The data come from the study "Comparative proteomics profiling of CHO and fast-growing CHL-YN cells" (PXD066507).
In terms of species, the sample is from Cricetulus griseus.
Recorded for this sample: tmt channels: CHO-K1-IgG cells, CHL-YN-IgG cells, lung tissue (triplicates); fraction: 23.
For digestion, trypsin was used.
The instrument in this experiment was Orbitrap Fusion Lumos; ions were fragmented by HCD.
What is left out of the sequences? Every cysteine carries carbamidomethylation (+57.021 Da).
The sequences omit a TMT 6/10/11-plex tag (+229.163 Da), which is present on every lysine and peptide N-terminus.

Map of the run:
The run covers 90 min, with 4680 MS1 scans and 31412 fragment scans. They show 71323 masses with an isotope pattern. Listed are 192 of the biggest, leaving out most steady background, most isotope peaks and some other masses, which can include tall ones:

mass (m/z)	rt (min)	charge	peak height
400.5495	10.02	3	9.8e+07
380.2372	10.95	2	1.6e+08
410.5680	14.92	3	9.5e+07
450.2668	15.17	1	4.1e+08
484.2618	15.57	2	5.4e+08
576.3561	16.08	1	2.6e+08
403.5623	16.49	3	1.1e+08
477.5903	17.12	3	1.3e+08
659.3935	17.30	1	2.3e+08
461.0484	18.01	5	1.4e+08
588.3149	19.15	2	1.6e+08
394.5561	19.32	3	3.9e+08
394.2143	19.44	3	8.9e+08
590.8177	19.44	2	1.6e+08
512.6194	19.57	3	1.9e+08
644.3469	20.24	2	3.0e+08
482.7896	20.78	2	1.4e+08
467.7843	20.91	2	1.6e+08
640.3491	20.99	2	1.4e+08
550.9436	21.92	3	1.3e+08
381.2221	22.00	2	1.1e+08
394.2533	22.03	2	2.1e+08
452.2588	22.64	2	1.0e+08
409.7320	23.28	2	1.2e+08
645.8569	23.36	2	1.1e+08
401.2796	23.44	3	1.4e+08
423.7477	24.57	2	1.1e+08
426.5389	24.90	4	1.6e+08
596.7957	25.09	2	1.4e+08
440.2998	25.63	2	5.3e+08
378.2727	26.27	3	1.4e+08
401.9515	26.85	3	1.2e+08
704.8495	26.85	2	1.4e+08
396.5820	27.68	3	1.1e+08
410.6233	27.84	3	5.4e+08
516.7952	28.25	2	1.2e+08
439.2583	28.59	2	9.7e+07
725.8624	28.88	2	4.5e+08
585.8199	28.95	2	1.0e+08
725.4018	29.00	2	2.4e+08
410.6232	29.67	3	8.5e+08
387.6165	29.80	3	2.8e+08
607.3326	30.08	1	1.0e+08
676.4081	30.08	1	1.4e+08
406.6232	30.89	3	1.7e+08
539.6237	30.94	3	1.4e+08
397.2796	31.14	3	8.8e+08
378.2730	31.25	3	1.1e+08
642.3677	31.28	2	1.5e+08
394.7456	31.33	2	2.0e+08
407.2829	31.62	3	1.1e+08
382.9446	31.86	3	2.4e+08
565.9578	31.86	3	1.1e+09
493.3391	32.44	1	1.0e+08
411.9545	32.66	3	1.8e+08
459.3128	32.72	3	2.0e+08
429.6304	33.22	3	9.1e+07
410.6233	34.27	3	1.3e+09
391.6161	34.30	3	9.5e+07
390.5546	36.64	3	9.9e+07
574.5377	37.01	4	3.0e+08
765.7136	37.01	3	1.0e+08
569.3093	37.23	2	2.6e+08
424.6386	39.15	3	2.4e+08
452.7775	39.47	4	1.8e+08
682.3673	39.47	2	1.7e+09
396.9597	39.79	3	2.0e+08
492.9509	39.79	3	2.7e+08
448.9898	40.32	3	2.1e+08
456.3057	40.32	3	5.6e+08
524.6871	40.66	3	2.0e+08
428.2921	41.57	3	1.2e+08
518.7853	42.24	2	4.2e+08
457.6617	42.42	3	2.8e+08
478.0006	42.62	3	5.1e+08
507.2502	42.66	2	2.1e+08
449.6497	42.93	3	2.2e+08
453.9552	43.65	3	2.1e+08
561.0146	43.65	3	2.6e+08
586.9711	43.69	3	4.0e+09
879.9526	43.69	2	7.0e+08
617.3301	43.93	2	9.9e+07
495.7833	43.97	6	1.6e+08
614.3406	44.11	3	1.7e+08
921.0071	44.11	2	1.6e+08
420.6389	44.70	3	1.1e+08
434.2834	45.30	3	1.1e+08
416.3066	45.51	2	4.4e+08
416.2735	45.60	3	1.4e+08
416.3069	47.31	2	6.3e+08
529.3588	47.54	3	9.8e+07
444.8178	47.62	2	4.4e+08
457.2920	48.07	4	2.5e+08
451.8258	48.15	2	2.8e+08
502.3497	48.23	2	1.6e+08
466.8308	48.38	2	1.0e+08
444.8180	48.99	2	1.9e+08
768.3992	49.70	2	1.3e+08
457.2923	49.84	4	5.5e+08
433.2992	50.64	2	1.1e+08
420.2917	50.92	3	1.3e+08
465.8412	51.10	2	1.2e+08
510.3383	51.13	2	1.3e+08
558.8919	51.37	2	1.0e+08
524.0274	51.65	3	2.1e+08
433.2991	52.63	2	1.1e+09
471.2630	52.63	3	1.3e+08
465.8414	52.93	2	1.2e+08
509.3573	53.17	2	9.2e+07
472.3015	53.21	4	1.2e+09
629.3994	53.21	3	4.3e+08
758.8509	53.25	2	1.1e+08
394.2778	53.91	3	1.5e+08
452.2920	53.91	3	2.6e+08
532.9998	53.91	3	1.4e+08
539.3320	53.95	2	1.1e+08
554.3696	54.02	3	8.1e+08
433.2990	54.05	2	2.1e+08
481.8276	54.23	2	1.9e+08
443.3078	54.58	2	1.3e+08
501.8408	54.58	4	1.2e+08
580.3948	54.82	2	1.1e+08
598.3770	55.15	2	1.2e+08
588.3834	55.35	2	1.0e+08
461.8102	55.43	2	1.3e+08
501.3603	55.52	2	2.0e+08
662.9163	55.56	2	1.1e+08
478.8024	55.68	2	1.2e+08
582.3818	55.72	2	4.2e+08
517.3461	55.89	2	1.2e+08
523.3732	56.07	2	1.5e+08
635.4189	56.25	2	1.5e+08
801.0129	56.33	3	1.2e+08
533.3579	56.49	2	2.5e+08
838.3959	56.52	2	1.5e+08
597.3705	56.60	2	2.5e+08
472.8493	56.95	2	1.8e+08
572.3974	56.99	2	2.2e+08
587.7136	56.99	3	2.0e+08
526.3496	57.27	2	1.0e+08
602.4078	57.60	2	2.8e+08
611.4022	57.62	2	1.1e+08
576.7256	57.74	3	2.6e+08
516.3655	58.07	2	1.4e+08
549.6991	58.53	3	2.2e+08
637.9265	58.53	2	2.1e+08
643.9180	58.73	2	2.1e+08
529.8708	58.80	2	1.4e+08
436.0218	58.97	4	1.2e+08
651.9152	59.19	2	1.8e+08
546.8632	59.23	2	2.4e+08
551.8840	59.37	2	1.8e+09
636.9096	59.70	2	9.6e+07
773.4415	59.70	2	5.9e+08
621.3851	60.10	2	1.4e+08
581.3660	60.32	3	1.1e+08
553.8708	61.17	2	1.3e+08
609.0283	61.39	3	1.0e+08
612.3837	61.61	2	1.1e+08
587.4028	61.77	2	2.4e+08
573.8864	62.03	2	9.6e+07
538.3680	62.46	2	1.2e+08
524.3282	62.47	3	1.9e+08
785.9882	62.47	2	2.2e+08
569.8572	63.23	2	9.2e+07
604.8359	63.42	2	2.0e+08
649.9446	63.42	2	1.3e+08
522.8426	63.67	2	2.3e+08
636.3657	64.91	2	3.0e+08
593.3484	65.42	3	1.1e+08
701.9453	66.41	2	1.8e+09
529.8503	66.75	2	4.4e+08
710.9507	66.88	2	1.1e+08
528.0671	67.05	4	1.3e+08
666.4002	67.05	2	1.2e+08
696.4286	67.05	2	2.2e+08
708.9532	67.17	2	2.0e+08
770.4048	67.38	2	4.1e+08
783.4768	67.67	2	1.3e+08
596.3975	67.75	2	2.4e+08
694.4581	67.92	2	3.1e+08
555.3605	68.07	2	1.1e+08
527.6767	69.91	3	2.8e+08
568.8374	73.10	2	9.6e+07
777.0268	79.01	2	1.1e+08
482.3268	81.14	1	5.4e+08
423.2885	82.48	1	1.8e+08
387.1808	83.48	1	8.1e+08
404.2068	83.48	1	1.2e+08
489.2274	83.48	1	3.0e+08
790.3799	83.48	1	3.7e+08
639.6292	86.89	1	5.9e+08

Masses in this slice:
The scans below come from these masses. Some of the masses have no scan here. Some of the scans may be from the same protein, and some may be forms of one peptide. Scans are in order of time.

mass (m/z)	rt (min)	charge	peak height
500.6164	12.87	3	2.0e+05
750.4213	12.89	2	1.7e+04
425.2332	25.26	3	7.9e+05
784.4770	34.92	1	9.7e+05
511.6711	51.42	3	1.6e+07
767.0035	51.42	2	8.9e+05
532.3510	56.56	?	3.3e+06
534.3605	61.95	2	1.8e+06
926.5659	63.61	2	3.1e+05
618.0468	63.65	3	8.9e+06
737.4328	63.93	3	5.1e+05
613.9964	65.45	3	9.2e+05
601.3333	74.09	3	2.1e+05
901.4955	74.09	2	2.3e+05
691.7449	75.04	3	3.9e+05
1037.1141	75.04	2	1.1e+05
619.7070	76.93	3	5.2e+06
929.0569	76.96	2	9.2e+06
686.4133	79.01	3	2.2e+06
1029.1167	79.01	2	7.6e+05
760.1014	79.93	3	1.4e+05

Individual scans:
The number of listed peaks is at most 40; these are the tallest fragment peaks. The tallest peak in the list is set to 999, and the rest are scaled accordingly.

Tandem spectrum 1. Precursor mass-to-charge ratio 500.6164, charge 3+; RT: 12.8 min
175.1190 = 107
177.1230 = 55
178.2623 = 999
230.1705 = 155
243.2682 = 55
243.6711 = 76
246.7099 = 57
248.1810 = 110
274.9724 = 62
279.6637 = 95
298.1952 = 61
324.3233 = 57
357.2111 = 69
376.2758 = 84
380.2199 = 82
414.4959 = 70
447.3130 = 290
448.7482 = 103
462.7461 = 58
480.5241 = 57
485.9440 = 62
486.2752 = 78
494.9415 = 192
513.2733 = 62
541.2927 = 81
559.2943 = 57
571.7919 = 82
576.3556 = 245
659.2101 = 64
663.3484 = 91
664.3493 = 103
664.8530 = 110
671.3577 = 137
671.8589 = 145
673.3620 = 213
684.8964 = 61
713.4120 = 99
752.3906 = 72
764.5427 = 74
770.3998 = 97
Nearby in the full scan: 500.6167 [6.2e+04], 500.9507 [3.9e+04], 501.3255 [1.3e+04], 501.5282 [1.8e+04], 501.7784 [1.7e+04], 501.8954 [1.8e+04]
Peptide matches:
* GRDQTHEAK (confidence 99%)
Protein: THO complex 5 (Thoc5, G3HP10)
Interpreted peaks: y1 (376.28); y2 (447.31); y3 (576.36); y4 (713.41); y4^2 (357.21); b3^2 (279.66); b6^2 (462.75); b3-NH3 (541.29); b5-NH3 (770.40); p-NH3^3 (494.94); whole tag (230.17)

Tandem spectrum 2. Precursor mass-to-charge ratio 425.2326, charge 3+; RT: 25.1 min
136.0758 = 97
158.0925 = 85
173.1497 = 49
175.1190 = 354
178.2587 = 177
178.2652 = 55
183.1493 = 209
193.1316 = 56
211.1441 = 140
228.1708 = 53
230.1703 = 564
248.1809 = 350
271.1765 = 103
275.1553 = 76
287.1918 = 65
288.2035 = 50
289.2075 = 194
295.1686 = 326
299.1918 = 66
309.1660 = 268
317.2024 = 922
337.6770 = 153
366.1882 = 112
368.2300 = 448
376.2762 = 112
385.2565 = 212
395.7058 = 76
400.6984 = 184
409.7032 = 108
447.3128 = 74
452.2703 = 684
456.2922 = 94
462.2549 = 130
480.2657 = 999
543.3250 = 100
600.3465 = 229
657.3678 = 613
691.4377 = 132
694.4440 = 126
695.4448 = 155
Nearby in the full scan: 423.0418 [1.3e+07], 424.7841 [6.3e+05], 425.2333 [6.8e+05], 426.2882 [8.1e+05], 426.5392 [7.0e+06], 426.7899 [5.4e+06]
Peptide matches:
* SYHGGSAPLR (confidence 99%)
Protein: Aminoacyl tRNA synthase complex-interacting multifunctional protein 2 (AIMP2, Q9WVM7)
Interpreted peaks: y1 (175.12); y2 (288.20); y3 (385.26); y3^2 (193.13); y4 (456.29); y5 (543.33); y6 (600.35); y7 (657.37); b1 (317.20); b2 (480.27); b3^2 (309.17); b4^2 (337.68); b5^2 (366.19); b6^2 (409.70); y1-NH3 (158.09); y2-NH3 (271.18); y3-NH3 (368.23); b2-H2O (462.25); b6-H2O^2 (400.70); a1 (289.21); a2 (452.27); internal PL-CO (183.15); internal PL (211.14); imm(Y) (136.08); whole tag (230.17)

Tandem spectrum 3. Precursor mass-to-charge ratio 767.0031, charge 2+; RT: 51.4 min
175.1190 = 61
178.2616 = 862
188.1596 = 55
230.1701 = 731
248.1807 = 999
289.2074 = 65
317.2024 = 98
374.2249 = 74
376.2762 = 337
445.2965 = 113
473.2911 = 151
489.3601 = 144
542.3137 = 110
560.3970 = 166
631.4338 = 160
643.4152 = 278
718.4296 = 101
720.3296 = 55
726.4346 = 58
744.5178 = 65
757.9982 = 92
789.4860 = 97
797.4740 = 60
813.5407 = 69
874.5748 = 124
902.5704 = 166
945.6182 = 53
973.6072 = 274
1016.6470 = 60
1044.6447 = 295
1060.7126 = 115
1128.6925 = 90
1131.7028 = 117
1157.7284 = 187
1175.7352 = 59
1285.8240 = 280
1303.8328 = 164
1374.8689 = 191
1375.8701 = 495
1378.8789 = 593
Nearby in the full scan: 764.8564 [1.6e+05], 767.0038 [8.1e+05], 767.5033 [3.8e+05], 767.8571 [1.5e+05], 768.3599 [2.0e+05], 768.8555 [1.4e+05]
Peptide matches:
* SGLEKAIK (confidence 98%)
Protein: Activating signal cointegrator 1 (Trip4, A0A8C2MQU1)
Interpreted peaks: y1 (376.28); y2 (489.36); y3 (560.40); b1 (317.20); b2 (374.22); b5 (973.61); b6 (1044.64); b7 (1157.73); a1 (289.21); a5 (945.62); a6 (1016.65); p-H2O^2 (758.00); whole tag (230.17)

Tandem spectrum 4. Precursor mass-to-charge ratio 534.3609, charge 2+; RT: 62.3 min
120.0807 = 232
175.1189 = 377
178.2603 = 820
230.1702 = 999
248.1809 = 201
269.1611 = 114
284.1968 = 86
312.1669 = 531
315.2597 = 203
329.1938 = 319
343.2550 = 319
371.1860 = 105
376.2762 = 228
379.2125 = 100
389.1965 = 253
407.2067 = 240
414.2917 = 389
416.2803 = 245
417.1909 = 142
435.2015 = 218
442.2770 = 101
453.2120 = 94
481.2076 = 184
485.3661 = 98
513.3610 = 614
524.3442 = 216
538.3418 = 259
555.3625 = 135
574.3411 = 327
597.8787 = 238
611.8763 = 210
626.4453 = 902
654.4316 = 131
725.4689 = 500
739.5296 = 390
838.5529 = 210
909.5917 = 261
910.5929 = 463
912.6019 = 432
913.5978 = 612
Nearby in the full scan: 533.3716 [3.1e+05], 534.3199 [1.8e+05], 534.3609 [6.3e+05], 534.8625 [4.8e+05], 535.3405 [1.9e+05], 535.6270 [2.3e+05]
Peptide matches:
* LAVLLPGR (confidence 99%)
Protein: Activating signal cointegrator 1 (Trip4, A0A8C2MQU1)
Interpreted peaks: y1 (175.12); y3 (329.19); y4 (442.28); y5 (555.36); y6 (654.43); y7 (725.47); b1 (343.26); b2 (414.29); b3 (513.36); b4 (626.45); b5 (739.53); y3-NH3 (312.17); a1 (315.26); a3 (485.37); internal AVL (284.20); whole tag (230.17)

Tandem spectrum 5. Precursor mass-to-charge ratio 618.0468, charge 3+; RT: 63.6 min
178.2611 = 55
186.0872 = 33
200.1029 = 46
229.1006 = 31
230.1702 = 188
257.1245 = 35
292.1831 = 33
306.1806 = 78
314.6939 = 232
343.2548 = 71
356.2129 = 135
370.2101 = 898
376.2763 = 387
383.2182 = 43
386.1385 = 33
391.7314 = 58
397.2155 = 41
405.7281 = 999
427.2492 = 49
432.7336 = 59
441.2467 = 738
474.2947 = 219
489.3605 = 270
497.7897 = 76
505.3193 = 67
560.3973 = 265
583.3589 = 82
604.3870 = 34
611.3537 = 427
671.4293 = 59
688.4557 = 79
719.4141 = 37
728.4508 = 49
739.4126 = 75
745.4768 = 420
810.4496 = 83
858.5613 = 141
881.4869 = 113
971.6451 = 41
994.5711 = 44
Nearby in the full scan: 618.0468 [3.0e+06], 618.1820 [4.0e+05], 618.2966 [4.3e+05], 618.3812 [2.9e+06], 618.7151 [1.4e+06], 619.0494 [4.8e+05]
Peptide matches:
* LMHQAALLGQALK (confidence 99%)
Protein: Thioredoxin reductase 1, cytoplasmic (A0A8C2M8P0)
Interpreted peaks: y1 (376.28); y2 (489.36); y3 (560.40); y4 (688.46); y5 (745.48); y6 (858.56); y7 (971.65); b1 (343.25); b2 (474.29); b3 (611.35); b3^2 (306.18); b4 (739.41); b4^2 (370.21); b5 (810.45); b5^2 (405.73); b6 (881.49); b6^2 (441.25); b7 (994.57); b7^2 (497.79); y4-NH3 (671.43); y5-NH3 (728.45); b5-NH3^2 (397.22); b6-NH3^2 (432.73); a3 (583.36); internal GQ (186.09); internal QA (200.10); internal GQA (257.12); whole tag (230.17)

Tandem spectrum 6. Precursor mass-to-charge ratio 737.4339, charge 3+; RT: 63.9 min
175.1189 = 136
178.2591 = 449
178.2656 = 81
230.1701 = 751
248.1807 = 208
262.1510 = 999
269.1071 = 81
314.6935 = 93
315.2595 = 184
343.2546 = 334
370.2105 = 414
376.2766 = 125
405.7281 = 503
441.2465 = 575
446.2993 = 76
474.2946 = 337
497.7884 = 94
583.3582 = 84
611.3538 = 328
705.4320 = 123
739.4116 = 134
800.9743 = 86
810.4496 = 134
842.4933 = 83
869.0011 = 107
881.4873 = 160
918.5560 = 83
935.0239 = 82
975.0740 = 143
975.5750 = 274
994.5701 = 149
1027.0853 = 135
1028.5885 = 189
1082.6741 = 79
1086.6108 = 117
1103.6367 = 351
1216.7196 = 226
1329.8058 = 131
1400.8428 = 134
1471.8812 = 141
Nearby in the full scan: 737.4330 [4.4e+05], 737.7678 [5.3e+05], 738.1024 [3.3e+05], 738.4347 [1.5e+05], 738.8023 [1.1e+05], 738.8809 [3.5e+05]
Compared with scan 5, the neutral mass is about 358.16 Da heavier. Recurring here: scan 5's b4, b4^2, b5, b5^2, b6, b6^2, b7 and b7^2. Shifted by that mass: that scan's y3 to 918.56 (y6 here), y5 to 1103.64 (y8 here), y6 to 1216.72 (y9 here), y7 to 1329.81 (y10 here).
Peptide matches:
* LMHQAALLGQALKDSR (confidence 99%)
Protein: Thioredoxin reductase 1, cytoplasmic (A0A8C2M8P0)
Interpreted peaks: y1 (175.12); y2 (262.15); y6 (918.56); y8 (1103.64); y9 (1216.72); y10 (1329.81); y11 (1400.84); y12 (1471.88); y14^2 (869.00); b1 (343.25); b2 (474.29); b3 (611.35); b4 (739.41); b4^2 (370.21); b5 (810.45); b5^2 (405.73); b6 (881.49); b6^2 (441.25); b7 (994.57); b7^2 (497.79); b14^2 (975.07); y8-NH3 (1086.61); a1 (315.26); a2 (446.30); a3 (583.36); internal MH (269.11); whole tag (230.17); b14^2 M+1 (975.58)

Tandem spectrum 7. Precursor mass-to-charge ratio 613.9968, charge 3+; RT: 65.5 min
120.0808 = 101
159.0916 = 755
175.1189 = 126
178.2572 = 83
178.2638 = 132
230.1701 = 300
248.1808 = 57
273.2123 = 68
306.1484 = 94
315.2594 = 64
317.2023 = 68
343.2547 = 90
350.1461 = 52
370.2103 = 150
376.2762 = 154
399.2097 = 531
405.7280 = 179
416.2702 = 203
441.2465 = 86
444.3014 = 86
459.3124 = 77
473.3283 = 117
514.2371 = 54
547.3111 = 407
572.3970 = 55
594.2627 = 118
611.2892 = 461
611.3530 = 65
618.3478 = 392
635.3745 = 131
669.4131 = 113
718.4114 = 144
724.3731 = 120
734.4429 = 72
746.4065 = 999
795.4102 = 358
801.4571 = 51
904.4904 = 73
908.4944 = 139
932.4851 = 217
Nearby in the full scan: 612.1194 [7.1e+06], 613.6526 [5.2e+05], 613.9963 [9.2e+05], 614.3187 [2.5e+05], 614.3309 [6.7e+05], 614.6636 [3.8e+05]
Peptide matches:
* SVMAQWLAIPDHSR (confidence 99%)
Protein: Enoyl-CoA delta isomerase 1, mitochondrial (Eci1, A0A9J7JXD7)
Interpreted peaks: y1 (175.12); y3 (399.21); y4 (514.24); y5 (611.29); y5^2 (306.15); y6 (724.37); y7 (795.41); y8 (908.49); b1 (317.20); b2 (416.27); b3 (547.31); b4 (618.35); b5 (746.41); b6 (932.49); y5-NH3 (594.26); a5 (718.41); a6 (904.49); internal PDH (350.15); imm(W) (159.09); whole tag (230.17)

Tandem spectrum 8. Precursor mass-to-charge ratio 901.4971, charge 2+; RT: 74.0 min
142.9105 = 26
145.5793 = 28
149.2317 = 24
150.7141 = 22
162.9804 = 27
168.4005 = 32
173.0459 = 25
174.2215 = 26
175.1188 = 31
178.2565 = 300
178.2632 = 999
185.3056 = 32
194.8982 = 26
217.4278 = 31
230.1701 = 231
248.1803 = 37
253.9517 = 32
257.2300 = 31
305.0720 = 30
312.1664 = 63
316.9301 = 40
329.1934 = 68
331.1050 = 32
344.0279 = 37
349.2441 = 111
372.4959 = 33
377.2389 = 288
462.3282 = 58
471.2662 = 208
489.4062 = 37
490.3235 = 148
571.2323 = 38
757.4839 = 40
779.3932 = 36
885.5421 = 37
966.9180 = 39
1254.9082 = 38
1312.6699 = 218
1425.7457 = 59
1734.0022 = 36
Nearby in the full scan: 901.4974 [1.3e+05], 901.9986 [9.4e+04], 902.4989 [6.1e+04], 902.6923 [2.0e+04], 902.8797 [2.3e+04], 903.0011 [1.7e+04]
Peptide matches:
* FIPGLQMLSDAAPGR (confidence 99%)
Protein: rRNA adenine N(6)-methyltransferase (A0A8C2MYZ0)
Interpreted peaks: y1 (175.12); y3 (329.19); y5 (471.27); y13 (1312.67); y14 (1425.75); b1 (377.24); b2 (490.32); b5 (757.48); b6 (885.54); y3-NH3 (312.17); a1 (349.24); a2 (462.33); whole tag (230.17)

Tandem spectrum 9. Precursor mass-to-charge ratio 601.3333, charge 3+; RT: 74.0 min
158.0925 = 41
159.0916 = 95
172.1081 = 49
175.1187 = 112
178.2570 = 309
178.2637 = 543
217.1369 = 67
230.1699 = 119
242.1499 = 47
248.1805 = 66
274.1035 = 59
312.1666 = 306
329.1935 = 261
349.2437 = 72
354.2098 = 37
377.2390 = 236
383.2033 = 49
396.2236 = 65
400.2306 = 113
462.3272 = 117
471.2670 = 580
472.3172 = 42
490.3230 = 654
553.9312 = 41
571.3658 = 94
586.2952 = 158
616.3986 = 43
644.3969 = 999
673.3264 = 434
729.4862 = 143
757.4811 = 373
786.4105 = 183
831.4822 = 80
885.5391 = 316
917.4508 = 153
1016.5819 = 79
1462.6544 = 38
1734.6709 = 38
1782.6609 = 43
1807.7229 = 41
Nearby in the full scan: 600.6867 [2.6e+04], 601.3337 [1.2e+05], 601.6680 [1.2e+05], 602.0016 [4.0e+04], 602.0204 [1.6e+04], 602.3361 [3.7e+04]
The same neutral mass as scan 8, in a different charge state and at about the same time. Recurring here: that scan's b1, b2, b5, b6, y1, y3 and y5.
Peptide matches:
* FIPGLQMLSDAAPGR (confidence 99%)
Protein: rRNA adenine N(6)-methyltransferase (A0A8C2MYZ0)
Interpreted peaks: y1 (175.12); y3 (329.19); y4 (400.23); y5 (471.27); y6 (586.30); y7 (673.33); y8 (786.41); y9 (917.45); b1 (377.24); b2 (490.32); b4 (644.40); b5 (757.48); b6 (885.54); b7 (1016.58); y1-NH3 (158.09); y3-NH3 (312.17); y4-NH3 (383.20); b2-H2O (472.32); a1 (349.24); a2 (462.33); a4 (616.40); a5 (729.49); internal LQ (242.15); internal SDA (274.10); internal PGLQ (396.22); whole tag (230.17)

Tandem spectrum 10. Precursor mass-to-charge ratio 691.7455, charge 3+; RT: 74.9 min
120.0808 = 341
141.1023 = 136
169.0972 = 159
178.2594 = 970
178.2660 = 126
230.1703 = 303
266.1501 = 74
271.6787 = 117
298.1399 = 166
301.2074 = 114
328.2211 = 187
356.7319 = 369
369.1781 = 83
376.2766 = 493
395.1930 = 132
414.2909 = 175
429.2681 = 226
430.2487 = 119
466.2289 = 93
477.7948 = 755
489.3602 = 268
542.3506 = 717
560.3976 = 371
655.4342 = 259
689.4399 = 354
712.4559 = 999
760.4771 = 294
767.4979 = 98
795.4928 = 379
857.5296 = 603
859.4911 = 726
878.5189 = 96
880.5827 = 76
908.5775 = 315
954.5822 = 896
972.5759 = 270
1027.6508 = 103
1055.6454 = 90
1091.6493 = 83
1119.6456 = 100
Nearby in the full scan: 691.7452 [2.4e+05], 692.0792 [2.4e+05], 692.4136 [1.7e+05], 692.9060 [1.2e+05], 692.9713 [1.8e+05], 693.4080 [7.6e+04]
Peptide matches:
* ALQLGM[+15.9949]LFPPAEALK (confidence 99%)
Protein: Enoyl-CoA delta isomerase 1, mitochondrial (Eci1, A0A9J7JXD7)
Interpreted peaks: y1 (376.28); y2 (489.36); y3 (560.40); y4 (689.44); y5 (760.48); y6 (857.53); y6^2 (429.27); y7 (954.58); y7^2 (477.79); b1 (301.21); b2 (414.29); b3 (542.35); b4 (655.43); b5 (712.46); b6 (859.49); b7 (972.58); b8 (1119.65); b6-CH4SO (795.49); b7-CH4SO (908.58); b8-CH4SO (1055.65); a8 (1091.65); internal PA-CO (141.10); internal PA (169.10); internal PPA (266.15); internal PAE (298.14); internal PAEA (369.18); internal PPAE (395.19); internal PPAEA (466.23); imm(F) (120.08); whole tag (230.17)

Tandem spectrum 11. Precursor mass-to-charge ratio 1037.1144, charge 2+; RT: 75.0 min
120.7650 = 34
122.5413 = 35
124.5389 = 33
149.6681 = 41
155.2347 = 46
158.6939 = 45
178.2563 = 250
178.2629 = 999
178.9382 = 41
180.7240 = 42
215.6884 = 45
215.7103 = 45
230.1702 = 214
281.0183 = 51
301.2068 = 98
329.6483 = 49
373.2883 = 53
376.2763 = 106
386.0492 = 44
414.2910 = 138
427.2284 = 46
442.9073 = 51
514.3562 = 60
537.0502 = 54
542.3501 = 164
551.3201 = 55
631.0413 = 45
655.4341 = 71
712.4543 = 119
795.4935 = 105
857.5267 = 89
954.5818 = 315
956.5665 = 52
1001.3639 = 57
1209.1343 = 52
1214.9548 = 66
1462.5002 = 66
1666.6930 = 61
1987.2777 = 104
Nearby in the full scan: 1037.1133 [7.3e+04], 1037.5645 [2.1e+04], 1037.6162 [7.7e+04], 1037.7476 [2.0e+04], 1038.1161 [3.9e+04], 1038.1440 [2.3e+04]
The same neutral mass as scan 10, at another charge and at about the same time. Recurring here: scan 10's b1, b2, b3, b4, b5, y1, y6 and y7.
Peptide matches:
* ALQLGM[+15.9949]LFPPAEALK (confidence 99%)
Protein: Enoyl-CoA delta isomerase 1, mitochondrial (Eci1, A0A9J7JXD7)
Interpreted peaks: y1 (376.28); y6 (857.53); y7 (954.58); b1 (301.21); b2 (414.29); b3 (542.35); b4 (655.43); b5 (712.45); b6-CH4SO (795.49); a3 (514.36); whole tag (230.17)

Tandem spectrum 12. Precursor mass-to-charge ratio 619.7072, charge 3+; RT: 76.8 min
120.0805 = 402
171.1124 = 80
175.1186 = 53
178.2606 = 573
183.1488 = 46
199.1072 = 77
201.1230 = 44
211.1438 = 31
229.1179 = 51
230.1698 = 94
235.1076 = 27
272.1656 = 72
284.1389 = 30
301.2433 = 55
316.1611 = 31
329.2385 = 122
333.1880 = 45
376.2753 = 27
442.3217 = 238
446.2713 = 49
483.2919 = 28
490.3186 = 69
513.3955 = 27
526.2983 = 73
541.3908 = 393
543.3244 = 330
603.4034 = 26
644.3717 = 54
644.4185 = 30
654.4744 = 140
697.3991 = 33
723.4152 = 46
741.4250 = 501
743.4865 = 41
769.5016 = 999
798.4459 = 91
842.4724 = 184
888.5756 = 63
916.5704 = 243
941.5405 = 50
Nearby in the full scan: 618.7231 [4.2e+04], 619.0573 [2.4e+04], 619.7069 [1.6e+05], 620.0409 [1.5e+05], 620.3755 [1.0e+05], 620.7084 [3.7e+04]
Peptide matches:
* VLVLDFVTPTPLGTR (confidence 99%)
Protein: Thioredoxin reductase 1, cytoplasmic (A0A8C2M8P0)
Interpreted peaks: y1 (175.12); y3 (333.19); y4 (446.27); y5 (543.32); y5^2 (272.17); y6 (644.37); y7 (741.43); y8 (842.47); y9 (941.54); b1 (329.24); b2 (442.32); b3 (541.39); b4 (654.47); b5 (769.50); b6 (916.57); y3-NH3 (316.16); y5-NH3 (526.30); y7-H2O (723.42); a1 (301.24); a3 (513.40); a6 (888.58); internal LG (171.11); internal PL-CO (183.15); internal TP (199.11); internal VT (201.12); internal PL (211.14); internal LD (229.12); imm(F) (120.08); whole tag (230.17)

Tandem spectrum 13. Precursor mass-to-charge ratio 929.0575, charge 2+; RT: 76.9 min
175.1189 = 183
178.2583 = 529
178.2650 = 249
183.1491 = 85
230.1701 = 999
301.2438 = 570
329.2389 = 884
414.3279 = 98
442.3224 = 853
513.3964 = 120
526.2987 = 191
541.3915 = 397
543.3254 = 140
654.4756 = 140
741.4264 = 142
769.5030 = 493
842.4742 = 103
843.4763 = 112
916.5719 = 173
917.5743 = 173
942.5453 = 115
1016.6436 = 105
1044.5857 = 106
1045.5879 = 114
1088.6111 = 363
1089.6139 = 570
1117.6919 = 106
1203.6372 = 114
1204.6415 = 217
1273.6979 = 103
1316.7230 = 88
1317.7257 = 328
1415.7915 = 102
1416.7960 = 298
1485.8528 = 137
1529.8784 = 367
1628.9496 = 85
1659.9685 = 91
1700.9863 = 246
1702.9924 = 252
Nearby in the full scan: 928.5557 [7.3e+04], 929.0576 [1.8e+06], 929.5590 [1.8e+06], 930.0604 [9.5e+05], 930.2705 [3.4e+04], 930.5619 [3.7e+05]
The same neutral mass as scan 12, at another charge and at about the same time. Recurring here: that scan's b3, b4, b5, b6, y1, y5, y7 and y8.
Peptide matches:
* VLVLDFVTPTPLGTR (confidence 99%)
Protein: Thioredoxin reductase 1, cytoplasmic (A0A8C2M8P0)
Interpreted peaks: y1 (175.12); y5 (543.33); y7 (741.43); y8 (842.47); y10 (1088.61); y11 (1203.64); y12 (1316.72); y13 (1415.79); b1 (329.24); b2 (442.32); b3 (541.39); b4 (654.48); b5 (769.50); b6 (916.57); y5-NH3 (526.30); a1 (301.24); a2 (414.33); a3 (513.40); whole tag (230.17); y8 M+1 (843.48); b6 M+1 (917.57)

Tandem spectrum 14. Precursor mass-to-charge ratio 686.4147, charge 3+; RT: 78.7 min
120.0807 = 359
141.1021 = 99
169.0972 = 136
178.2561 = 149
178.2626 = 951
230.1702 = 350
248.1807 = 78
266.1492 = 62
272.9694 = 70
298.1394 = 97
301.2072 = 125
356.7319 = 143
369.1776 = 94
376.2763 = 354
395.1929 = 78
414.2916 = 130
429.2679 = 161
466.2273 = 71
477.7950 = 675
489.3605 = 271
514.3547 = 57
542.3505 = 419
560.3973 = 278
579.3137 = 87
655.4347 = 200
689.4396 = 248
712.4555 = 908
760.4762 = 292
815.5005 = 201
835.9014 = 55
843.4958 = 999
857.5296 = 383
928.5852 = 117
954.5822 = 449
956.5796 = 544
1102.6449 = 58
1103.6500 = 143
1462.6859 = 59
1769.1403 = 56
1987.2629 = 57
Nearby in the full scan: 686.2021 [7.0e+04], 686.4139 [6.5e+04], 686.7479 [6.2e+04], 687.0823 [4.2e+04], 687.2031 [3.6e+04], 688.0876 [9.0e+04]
Against scan 11, this peptide measures about 15.99 Da lighter. The peaks in common include that scan's b1, b2, b3, b4, b5, y1, y6 and y7.
Peptide matches:
* ALQLGMLFPPAEALK (confidence 99%)
Protein: Enoyl-CoA delta isomerase 1, mitochondrial (Eci1, A0A9J7JXD7)
Interpreted peaks: y1 (376.28); y2 (489.36); y3 (560.40); y4 (689.44); y5 (760.48); y6 (857.53); y6^2 (429.27); y7 (954.58); y7^2 (477.80); b1 (301.21); b2 (414.29); b3 (542.35); b4 (655.43); b5 (712.46); b6 (843.50); b7 (956.58); b8 (1103.65); a3 (514.35); a6 (815.50); a7 (928.59); internal PA-CO (141.10); internal PA (169.10); internal PPA (266.15); internal PAE (298.14); internal PAEA (369.18); internal PPAE (395.19); internal PPAEA (466.23); internal PPAEAL (579.31); imm(F) (120.08); whole tag (230.17)

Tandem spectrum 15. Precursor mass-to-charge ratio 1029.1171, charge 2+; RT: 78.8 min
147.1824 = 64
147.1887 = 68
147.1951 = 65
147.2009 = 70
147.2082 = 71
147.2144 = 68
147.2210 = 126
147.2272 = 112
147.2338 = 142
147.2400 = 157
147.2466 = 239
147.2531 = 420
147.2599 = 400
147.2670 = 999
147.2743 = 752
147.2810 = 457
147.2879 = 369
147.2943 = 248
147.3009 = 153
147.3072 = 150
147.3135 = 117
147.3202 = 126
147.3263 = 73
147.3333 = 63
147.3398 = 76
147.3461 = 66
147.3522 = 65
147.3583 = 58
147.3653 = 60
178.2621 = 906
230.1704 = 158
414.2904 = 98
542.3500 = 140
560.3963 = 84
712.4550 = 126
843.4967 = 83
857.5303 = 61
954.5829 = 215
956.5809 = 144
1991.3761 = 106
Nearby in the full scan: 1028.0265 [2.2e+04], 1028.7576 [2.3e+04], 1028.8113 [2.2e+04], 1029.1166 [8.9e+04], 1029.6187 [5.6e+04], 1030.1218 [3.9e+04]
Same neutral mass as scan 14, in a different charge state and at about the same time. Shared peaks include that scan's b2, b3, b5, b6, b7, y3, y6 and y7.
Peptide matches:
* ALQLGMLFPPAEALK (confidence 90%)
Protein: Enoyl-CoA delta isomerase 1, mitochondrial (Eci1, A0A9J7JXD7)
Interpreted peaks: y3 (560.40); y6 (857.53); y7 (954.58); b2 (414.29); b3 (542.35); b5 (712.46); b6 (843.50); b7 (956.58); whole tag (230.17)

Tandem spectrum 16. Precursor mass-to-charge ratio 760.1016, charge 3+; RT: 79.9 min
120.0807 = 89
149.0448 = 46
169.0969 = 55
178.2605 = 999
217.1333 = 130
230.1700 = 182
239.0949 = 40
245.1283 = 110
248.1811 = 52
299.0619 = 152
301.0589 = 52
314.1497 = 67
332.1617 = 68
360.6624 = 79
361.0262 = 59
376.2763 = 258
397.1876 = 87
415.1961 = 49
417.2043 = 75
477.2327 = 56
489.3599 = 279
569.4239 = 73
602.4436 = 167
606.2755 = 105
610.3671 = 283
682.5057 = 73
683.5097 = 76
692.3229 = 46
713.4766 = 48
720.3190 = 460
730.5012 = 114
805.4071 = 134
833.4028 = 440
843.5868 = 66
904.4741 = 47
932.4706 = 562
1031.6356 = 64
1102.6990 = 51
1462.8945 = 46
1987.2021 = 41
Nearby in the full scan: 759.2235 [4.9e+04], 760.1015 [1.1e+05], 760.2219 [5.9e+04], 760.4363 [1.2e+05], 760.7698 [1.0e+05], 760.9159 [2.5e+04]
Peptide matches:
* SCENLVPFSTALQLLK (confidence 99%)
Protein: Aminoacyl tRNA synthase complex-interacting multifunctional protein 2 (AIMP2, Q9WVM7)
Interpreted peaks: y1 (376.28); y2 (489.36); y3 (602.44); y4 (730.50); y5 (843.59); y8 (1102.70); b2 (477.23); b3 (606.28); b4 (720.32); b5 (833.40); b6 (932.47); y4-NH3 (713.48); a4 (692.32); a5 (805.41); a6 (904.47); internal PF-CO (217.13); internal PF (245.13); internal PFS-H2O (314.15); internal PFS (332.16); imm(F) (120.08); whole tag (230.17)

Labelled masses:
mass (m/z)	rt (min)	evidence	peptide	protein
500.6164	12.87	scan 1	GRDQTHEAK	Thoc5
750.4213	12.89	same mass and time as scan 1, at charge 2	GRDQTHEAK	Thoc5
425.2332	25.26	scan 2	SYHGGSAPLR	AIMP2
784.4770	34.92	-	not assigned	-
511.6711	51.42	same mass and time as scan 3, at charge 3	SGLEKAIK	Trip4
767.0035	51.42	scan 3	SGLEKAIK	Trip4
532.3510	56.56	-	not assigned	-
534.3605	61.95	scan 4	LAVLLPGR	Trip4
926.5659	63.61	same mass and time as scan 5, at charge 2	LMHQAALLGQALK	Thioredoxin reductase 1, cytoplasmic (A0A8C2M8P0)
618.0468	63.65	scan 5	LMHQAALLGQALK	Thioredoxin reductase 1, cytoplasmic (A0A8C2M8P0)
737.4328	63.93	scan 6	LMHQAALLGQALKDSR	Thioredoxin reductase 1, cytoplasmic (A0A8C2M8P0)
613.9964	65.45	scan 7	SVMAQWLAIPDHSR	Eci1
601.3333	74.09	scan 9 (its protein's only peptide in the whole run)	FIPGLQMLSDAAPGR	rRNA adenine N(6)-methyltransferase (A0A8C2MYZ0) (rests on one peptide)
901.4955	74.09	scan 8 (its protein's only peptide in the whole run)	FIPGLQMLSDAAPGR	rRNA adenine N(6)-methyltransferase (A0A8C2MYZ0) (rests on one peptide)
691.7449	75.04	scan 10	ALQLGM[+15.9949]LFPPAEALK	Eci1
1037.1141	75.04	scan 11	ALQLGM[+15.9949]LFPPAEALK	Eci1
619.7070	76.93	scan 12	VLVLDFVTPTPLGTR	Thioredoxin reductase 1, cytoplasmic (A0A8C2M8P0)
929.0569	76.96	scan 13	VLVLDFVTPTPLGTR	Thioredoxin reductase 1, cytoplasmic (A0A8C2M8P0)
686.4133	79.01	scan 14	ALQLGMLFPPAEALK	Eci1
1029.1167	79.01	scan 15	ALQLGMLFPPAEALK	Eci1
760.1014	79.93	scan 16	SCENLVPFSTALQLLK	AIMP2

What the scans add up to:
- Scans 2 and 16: 2 peptides of Aminoacyl tRNA synthase complex-interacting multifunctional protein 2 (AIMP2, Q9WVM7). These scans cover residues 8-17 and 305-320 of its 320 residues.
- Scans 3 and 4: 2 peptides of Activating signal cointegrator 1 (Trip4, A0A8C2MQU1). These scans cover residues 161-168 and 257-264 of its 581 residues.
- Scans 5, 6, 12 and 13: 3 peptides of Thioredoxin reductase 1, cytoplasmic (A0A8C2M8P0). These scans cover residues 176-190 and 207-222 of its 635 residues.
- Scans 7, 10, 11, 14 and 15: 2 peptides of Enoyl-CoA delta isomerase 1, mitochondrial (Eci1, A0A9J7JXD7). These scans cover residues 192-206 and 225-238 of its 289 residues.